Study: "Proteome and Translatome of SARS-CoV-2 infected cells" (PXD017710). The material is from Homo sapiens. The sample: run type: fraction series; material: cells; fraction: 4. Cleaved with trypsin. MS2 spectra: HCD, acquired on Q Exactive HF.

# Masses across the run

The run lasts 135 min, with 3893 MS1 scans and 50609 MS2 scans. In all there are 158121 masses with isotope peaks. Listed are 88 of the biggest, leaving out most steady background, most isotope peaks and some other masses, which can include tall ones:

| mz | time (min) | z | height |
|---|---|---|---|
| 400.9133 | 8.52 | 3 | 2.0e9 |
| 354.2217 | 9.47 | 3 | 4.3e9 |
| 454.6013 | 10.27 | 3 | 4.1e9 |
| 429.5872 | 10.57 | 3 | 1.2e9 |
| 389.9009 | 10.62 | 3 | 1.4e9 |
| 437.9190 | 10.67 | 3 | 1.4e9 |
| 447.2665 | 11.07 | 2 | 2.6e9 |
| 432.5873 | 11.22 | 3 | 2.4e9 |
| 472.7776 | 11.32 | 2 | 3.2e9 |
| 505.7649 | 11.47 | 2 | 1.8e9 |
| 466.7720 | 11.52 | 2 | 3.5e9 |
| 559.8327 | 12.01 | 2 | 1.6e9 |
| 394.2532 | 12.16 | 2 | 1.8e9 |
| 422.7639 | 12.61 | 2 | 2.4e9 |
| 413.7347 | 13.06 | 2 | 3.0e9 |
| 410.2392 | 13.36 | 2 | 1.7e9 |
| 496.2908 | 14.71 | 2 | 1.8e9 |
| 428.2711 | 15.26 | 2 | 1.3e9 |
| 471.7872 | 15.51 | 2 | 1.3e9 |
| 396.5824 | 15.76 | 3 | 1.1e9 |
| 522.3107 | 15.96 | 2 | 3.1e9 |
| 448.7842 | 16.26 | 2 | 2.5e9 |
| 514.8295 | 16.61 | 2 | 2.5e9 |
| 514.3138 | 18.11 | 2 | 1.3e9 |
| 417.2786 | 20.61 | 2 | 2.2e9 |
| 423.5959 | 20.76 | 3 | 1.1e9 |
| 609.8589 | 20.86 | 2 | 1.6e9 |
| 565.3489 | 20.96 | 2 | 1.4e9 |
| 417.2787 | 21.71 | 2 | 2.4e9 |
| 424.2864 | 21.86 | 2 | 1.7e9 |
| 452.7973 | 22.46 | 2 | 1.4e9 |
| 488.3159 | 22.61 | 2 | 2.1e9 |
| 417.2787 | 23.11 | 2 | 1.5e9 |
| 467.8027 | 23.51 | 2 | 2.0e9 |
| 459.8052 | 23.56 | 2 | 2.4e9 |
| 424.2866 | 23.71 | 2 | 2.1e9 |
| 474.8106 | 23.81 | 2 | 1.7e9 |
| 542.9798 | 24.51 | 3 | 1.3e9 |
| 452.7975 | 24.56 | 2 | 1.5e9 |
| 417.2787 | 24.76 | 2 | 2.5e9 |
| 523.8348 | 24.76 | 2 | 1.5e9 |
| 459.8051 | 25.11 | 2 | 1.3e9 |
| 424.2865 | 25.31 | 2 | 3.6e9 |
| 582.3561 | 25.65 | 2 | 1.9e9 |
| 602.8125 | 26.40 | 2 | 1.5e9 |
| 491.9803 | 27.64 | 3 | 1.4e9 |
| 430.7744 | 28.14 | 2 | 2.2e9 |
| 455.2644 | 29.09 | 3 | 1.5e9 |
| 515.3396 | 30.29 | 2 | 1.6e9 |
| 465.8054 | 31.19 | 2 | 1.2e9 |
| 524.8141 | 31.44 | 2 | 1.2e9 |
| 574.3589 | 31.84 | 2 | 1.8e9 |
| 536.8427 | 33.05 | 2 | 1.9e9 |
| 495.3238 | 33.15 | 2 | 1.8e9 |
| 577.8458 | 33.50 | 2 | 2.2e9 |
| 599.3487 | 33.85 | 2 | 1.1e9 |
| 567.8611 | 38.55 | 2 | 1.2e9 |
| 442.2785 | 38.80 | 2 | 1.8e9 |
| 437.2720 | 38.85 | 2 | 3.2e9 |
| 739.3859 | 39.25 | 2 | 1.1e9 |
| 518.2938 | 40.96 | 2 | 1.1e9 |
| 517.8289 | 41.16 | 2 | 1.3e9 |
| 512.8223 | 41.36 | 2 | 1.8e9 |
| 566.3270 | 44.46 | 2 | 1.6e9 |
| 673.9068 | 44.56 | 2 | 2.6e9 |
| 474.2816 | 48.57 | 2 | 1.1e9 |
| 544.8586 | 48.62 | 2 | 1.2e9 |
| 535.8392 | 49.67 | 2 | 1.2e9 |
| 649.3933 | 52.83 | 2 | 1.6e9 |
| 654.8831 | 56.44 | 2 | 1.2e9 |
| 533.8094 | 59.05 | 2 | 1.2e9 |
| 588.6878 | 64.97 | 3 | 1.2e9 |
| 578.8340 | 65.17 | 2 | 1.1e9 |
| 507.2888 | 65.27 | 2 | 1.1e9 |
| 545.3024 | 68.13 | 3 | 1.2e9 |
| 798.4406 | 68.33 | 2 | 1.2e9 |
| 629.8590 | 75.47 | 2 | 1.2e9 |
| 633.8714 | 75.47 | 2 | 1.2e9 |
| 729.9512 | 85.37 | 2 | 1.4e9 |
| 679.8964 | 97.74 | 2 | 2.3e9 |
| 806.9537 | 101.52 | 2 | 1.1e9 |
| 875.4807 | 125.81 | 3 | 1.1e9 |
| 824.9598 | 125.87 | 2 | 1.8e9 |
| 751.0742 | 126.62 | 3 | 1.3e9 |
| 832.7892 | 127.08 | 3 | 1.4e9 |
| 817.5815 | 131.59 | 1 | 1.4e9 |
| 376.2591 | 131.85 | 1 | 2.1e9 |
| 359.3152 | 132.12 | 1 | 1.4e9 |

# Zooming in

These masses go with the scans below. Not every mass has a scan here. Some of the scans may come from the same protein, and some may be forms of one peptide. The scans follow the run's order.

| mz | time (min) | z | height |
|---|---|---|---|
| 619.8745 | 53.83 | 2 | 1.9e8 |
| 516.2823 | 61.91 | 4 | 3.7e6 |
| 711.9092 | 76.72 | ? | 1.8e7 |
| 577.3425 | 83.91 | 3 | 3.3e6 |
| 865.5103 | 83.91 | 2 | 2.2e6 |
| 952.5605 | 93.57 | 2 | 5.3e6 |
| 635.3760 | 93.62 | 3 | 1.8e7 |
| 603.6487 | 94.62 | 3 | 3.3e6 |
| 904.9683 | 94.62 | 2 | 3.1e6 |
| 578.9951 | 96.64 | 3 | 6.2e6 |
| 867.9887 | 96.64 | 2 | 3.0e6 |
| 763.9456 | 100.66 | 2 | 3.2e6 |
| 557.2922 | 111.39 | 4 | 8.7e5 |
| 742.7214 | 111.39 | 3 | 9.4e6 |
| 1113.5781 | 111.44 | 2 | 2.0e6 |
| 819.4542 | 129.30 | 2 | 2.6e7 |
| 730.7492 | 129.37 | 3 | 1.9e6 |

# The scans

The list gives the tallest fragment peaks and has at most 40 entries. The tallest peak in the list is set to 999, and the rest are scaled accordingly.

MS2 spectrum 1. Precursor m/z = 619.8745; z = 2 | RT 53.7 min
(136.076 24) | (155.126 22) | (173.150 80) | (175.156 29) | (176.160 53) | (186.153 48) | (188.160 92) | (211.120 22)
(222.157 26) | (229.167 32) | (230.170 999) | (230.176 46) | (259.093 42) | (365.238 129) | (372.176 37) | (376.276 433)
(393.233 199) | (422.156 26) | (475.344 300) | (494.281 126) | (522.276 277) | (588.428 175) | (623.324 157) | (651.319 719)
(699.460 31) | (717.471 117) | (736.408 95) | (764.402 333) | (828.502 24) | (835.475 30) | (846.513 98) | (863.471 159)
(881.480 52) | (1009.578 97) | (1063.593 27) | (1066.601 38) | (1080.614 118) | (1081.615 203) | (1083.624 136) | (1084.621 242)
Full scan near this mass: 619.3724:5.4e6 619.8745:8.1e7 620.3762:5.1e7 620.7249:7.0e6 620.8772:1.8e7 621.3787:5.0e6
Identified fragments: none
Peptide call: unassigned

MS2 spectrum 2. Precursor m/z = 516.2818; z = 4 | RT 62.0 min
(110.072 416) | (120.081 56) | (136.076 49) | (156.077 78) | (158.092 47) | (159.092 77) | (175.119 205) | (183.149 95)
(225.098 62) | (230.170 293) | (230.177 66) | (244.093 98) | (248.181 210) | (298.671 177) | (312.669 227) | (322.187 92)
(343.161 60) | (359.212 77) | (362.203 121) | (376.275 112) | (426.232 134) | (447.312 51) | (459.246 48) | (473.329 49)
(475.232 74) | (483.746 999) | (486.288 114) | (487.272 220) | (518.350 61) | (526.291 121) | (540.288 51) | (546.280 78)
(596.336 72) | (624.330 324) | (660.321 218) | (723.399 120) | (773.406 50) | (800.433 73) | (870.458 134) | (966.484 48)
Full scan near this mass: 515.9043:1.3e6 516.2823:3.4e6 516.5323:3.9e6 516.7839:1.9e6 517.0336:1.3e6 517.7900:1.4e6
Identified fragments:
483.746	b6 2+
110.072	Imm-H
624.330	b3
230.170	cleaved tag
312.669	b3 2+
487.272	b2
660.321	y5
175.119	y1
426.232	b5 2+
870.458	y7
362.203	b4 2+
723.399	b4
244.093	internal-QD
322.187	y2
546.280	y4
359.212	b1
475.232	b6-NH3 2+
596.336	a3
225.098	internal-SH
343.161	internal-VQD
120.081	Imm-F
540.288	b7 2+
773.406	y6
459.246	y3
966.484	b6
158.092	y1-NH3
Peptide call: (tmt)-EQHVQDIIPINSHFR
Match probability: 0.99
Other possibilities: none close

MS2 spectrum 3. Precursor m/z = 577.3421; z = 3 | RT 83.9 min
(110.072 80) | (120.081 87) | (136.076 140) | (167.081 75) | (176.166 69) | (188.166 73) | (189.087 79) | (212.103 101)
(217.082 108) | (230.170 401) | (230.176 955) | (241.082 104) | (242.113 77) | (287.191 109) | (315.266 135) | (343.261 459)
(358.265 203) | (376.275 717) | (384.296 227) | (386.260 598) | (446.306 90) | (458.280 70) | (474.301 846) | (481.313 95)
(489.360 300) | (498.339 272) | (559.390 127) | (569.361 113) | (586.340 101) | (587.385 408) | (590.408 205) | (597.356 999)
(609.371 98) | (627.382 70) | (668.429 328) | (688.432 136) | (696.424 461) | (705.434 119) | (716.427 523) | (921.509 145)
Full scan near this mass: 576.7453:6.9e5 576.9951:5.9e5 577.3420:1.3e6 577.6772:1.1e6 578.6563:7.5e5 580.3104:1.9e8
Identified fragments:
597.356	b4
376.275	y1
386.260	b2
696.424	b5
230.170	cleaved tag
668.429	a5
489.360	y2
590.408	y3
358.265	a2
921.509	y6
705.434	y4
569.361	a4
287.191	b1
Peptide call: (tmt)-GVPNVISEDTLK(tmt)
Match probability: 0.99
Other possibilities: none close

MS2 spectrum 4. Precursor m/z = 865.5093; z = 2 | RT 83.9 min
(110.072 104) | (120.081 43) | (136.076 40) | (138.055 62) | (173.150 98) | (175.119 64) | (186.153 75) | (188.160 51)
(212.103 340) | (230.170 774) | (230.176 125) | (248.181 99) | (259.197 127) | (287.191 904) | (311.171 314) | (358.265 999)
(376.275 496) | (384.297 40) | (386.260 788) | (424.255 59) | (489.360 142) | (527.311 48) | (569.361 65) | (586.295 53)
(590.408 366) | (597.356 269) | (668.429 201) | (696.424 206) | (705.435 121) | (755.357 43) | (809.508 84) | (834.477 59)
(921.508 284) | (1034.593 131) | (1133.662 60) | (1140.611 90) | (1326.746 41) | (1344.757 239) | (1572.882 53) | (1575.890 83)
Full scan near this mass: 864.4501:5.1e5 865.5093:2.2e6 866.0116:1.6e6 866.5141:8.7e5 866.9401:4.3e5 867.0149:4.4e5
Same neutral mass as scan 3, at another charge and at about the same time. Recurring here: scan 3's b2, b4, b5, y1, y2, y3, y4 and y6.
Identified fragments:
358.265	a2
287.191	b1
386.260	b2
230.170	cleaved tag
376.275	y1
590.408	y3
212.103	internal-PN
311.171	internal-VPN
921.508	y6
597.356	b4
1344.757	y10
696.424	b5
668.429	a5
489.360	y2
1034.593	y7
259.197	a1
705.435	y4
1140.611	b9
809.508	b6
569.361	a4
1133.662	y8
424.255	internal-PNVI
834.477	y5
1326.746	y10-H2O
Peptide call: (tmt)-GVPNVISEDTLK(tmt)
Match probability: 0.99
Other possibilities: none close

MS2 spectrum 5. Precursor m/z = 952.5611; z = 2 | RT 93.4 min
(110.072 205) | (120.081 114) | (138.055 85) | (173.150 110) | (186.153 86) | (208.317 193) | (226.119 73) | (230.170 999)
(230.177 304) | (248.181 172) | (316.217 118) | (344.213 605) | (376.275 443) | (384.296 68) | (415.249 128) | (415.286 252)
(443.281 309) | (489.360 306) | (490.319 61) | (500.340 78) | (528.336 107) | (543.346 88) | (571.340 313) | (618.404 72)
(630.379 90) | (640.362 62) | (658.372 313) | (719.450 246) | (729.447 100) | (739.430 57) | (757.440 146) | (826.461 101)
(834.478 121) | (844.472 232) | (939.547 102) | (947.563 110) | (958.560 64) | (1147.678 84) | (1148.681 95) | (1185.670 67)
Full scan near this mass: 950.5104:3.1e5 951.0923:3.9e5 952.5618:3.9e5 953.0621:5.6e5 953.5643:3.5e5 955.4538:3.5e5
Identified fragments:
230.170	cleaved tag
344.213	b1
376.275	y1
658.372	b4
571.340	b3
443.281	b2
489.360	y2
415.286	a2
719.450	y4
844.472	b6
757.440	b5
834.478	y5
316.217	a1
947.563	y6
939.547	b7-H2O
826.461	b6-H2O
729.447	a5
1148.681	y8 isotope
630.379	a4
543.346	a3
1147.678	y8
618.404	y3
1185.670	b9
640.362	b4-H2O
739.430	b5-H2O
Peptide call: (tmt)-NVQSVSIIDTELK(tmt)
Match probability: 0.99
Other possibilities: none close

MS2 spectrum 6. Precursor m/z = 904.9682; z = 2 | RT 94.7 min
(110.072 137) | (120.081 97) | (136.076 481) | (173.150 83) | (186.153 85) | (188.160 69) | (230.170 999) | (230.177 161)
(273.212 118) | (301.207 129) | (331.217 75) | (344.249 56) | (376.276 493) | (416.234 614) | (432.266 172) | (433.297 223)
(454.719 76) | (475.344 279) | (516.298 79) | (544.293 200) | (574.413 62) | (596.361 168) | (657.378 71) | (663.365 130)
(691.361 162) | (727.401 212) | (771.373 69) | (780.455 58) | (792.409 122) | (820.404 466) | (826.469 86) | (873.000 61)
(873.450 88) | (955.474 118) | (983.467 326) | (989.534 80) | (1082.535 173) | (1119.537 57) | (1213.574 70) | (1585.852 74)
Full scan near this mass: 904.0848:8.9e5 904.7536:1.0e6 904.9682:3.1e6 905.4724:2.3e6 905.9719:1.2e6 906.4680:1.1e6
Identified fragments:
230.170	cleaved tag
416.234	b2
376.276	y1
136.076	Imm-Y
820.404	b5
983.467	b6
433.297	y2
727.401	y4
544.293	b3
1082.535	b7
596.361	y3
691.361	b4
663.365	a4
301.207	b1
792.409	a5
955.474	a6
273.212	a1
120.081	Imm-F
826.469	y5
989.534	y6
516.298	a3
1213.574	b8
Peptide call: (tmt)-ADQFEYVMYGK(tmt)
Match probability: 0.99
Other possibilities: none close

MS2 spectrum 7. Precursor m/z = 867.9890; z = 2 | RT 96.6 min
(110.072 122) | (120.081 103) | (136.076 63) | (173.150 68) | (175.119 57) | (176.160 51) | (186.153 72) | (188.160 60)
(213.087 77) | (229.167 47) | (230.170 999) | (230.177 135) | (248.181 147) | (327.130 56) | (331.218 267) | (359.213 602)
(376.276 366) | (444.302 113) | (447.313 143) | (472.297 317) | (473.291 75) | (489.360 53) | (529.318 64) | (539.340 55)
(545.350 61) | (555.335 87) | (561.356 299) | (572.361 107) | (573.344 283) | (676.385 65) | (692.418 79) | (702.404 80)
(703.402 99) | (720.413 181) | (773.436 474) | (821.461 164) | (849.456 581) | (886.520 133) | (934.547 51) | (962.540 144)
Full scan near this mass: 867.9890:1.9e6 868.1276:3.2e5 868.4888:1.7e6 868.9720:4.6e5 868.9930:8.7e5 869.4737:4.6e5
Identified fragments:
230.170	cleaved tag
359.213	b1
849.456	b5
773.436	y5
376.276	y1
472.297	b2
561.356	y3
573.344	b3
331.218	a1
720.413	b4
821.461	a5
962.540	b6
447.313	y2
886.520	y6
444.302	a2
120.081	Imm-F
555.335	b3-H2O
702.404	b4-H2O
692.418	a4
213.087	internal-PD
676.385	y4
545.350	a3
327.130	internal-PDN
934.547	a6
Peptide call: (tmt)-EITFELPDNAK(tmt)
Match probability: 0.90
Other possibilities: (tmt)-ELTFELPDNAK(tmt) (0.10)
The I/L forms fit the peaks equally well.

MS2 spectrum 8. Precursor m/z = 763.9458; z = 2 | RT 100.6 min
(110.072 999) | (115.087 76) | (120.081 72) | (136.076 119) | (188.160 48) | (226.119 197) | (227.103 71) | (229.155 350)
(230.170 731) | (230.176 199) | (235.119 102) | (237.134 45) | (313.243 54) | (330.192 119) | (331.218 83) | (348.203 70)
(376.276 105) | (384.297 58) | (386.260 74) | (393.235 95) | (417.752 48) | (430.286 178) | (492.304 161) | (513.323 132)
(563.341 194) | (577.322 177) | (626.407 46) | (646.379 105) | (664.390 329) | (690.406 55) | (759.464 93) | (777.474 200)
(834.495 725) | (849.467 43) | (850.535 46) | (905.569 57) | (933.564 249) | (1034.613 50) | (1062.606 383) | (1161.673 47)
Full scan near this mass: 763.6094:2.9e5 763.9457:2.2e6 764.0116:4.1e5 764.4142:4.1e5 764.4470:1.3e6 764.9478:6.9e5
Identified fragments:
110.072	Imm-H
230.170	cleaved tag
834.495	b6
1062.606	b8
229.155	y2
664.390	b4
933.564	b7
777.474	b5
563.341	b3
492.304	b2
136.076	Imm-Y
646.379	b4-H2O
235.119	internal-HP
393.235	b1
759.464	b5-H2O
348.203	y3-H2O
905.569	a7
1034.613	a8
1161.673	b9
237.134	internal-VH
Peptide call: (tmt)-YVATLGVEVHPL
Match probability: 0.99
Other possibilities: none close

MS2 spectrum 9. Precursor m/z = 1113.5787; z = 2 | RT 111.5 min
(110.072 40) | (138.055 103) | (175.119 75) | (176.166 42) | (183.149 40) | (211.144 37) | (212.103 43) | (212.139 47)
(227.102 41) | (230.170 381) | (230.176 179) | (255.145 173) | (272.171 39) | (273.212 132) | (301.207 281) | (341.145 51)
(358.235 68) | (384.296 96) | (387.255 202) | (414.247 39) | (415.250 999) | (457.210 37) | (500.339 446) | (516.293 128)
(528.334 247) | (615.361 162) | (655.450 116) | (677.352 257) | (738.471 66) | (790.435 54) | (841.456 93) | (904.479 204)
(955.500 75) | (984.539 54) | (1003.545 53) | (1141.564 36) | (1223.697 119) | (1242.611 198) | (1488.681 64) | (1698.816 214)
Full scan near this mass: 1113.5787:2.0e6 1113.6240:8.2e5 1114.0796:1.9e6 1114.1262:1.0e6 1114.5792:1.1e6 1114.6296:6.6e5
Identified fragments:
415.250	b2
500.339	a3
230.170	cleaved tag
301.207	b1
528.334	b3
1698.816	y15
387.255	a2
1242.611	y11
255.145	y2-NH3
615.361	y5
273.212	a1
516.293	y4
841.456	y7
175.119	y1
955.500	y8
738.471	b5
1488.681	y13
984.539	b7
341.145	internal-ENP
212.103	internal-NP
227.102	internal-PE
183.149	internal-IP-CO
272.171	y2
211.144	internal-IP
457.210	internal-PIMD
1141.564	y10
Peptide call: (tmt)-ANIPIMDTGENPEVPFPR
Match probability: 0.99
Other possibilities: none close

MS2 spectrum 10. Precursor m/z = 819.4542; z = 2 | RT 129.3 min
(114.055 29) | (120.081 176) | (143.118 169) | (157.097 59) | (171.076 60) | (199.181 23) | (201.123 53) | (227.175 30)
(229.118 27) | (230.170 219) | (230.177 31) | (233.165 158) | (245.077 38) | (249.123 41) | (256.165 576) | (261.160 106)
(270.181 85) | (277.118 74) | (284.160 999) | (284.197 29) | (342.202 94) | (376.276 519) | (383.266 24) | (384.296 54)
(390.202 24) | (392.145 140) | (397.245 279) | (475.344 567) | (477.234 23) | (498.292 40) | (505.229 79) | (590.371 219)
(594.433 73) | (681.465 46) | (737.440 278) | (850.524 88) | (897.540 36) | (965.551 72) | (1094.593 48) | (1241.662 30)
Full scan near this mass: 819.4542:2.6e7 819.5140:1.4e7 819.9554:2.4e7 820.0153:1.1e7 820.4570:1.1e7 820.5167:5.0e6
Identified fragments:
284.160	b3
256.165	a3
475.344	y2
376.276	y1
397.245	b4
737.440	y4
230.170	cleaved tag
590.371	y3
120.081	Imm-F
233.165	internal-LF-CO
392.145	internal-FED
261.160	internal-LF
850.524	y5
505.229	internal-LFED
277.118	internal-FE
965.551	y6
171.076	b2
201.123	internal-DI-CO
1094.593	y7
249.123	internal-FE-CO
245.077	internal-ED
227.175	internal-IL
1241.662	y8
114.055	b1
284.197	internal-GIL
229.118	internal-DI
390.202	internal-LFE
199.181	internal-IL-CO
Peptide call: (ac)-AGILFEDIFDVK(tmt)
Match probability: 0.99
Other possibilities: none close

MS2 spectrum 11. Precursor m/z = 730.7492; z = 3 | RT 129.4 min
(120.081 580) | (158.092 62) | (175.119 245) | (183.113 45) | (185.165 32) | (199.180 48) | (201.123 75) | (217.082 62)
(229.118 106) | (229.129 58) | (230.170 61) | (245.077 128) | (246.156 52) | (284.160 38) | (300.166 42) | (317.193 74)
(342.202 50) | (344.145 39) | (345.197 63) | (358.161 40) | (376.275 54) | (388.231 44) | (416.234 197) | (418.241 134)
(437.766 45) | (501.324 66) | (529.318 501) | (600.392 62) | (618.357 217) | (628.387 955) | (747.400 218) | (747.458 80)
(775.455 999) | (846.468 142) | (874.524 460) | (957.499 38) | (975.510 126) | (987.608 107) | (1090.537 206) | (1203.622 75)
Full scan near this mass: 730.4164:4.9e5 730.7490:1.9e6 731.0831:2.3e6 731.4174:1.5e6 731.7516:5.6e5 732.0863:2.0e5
Identified fragments:
775.455	b5
628.387	b4
120.081	Imm-F
529.318	b3
874.524	b6
175.119	y1
747.400	y7
618.357	y6
1090.537	y10
416.234	b2
846.468	y8
418.241	y4
245.077	internal-DE
975.510	y9
987.608	b7
229.118	internal-ID
747.458	a5
201.123	internal-SL
1203.622	y11
317.193	y3
501.324	a3
345.197	b1
158.092	y1-NH3
217.082	internal-ES
600.392	a4
230.170	cleaved tag
229.129	y2-NH3
246.156	y2
342.202	internal-LID
183.113	internal-SL-H2O
300.166	y3-NH3
358.161	internal-IDE
344.145	internal-DEV
957.499	y9-H2O
Peptide call: (tmt)-DALVFVLIDEVESLTAAR
Match probability: 0.99
Other possibilities: none close

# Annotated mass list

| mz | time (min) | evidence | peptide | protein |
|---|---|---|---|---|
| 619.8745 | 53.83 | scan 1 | unknown | - |
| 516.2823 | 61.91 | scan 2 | (tmt)-EQHVQDIIPINSHFR | OCRL |
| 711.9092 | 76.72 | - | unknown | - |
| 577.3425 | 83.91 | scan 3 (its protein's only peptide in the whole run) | (tmt)-GVPNVISEDTLK(tmt) | FHIP2A (rests on one peptide) |
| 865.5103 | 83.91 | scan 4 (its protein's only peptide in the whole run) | (tmt)-GVPNVISEDTLK(tmt) | FHIP2A (rests on one peptide) |
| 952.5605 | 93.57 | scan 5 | (tmt)-NVQSVSIIDTELK(tmt) | TRIP13 |
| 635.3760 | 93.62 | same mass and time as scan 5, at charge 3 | (tmt)-NVQSVSIIDTELK(tmt) | TRIP13 |
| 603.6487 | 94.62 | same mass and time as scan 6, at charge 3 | (tmt)-ADQFEYVMYGK(tmt) | POLR2H |
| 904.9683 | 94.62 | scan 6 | (tmt)-ADQFEYVMYGK(tmt) | POLR2H |
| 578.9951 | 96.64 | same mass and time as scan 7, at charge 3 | (tmt)-EITFELPDNAK(tmt) | TMED7 (or a close relative) |
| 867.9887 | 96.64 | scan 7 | (tmt)-EITFELPDNAK(tmt) | TMED7 (or a close relative) |
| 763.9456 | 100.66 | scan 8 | (tmt)-YVATLGVEVHPL | RAN |
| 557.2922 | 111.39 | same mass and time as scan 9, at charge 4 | (tmt)-ANIPIMDTGENPEVPFPR | ATP6V0A1 |
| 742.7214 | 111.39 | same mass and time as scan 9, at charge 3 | (tmt)-ANIPIMDTGENPEVPFPR | ATP6V0A1 |
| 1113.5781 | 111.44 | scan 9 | (tmt)-ANIPIMDTGENPEVPFPR | ATP6V0A1 |
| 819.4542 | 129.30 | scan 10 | (ac)-AGILFEDIFDVK(tmt) | POLR2H |
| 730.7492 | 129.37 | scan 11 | (tmt)-DALVFVLIDEVESLTAAR | TRIP13 |

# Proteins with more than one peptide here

- Scans 5 and 11: 2 peptides of Pachytene checkpoint protein 2 homolog (TRIP13, Q15645). These scans cover residues 69-81 and 244-261 of its 432 residues.
- Scans 6 and 10: 2 peptides of DNA-directed RNA polymerases I, II, and III subunit RPABC3 (POLR2H, P52434). These scans cover residues 2-13 and 85-95 of its 150 residues.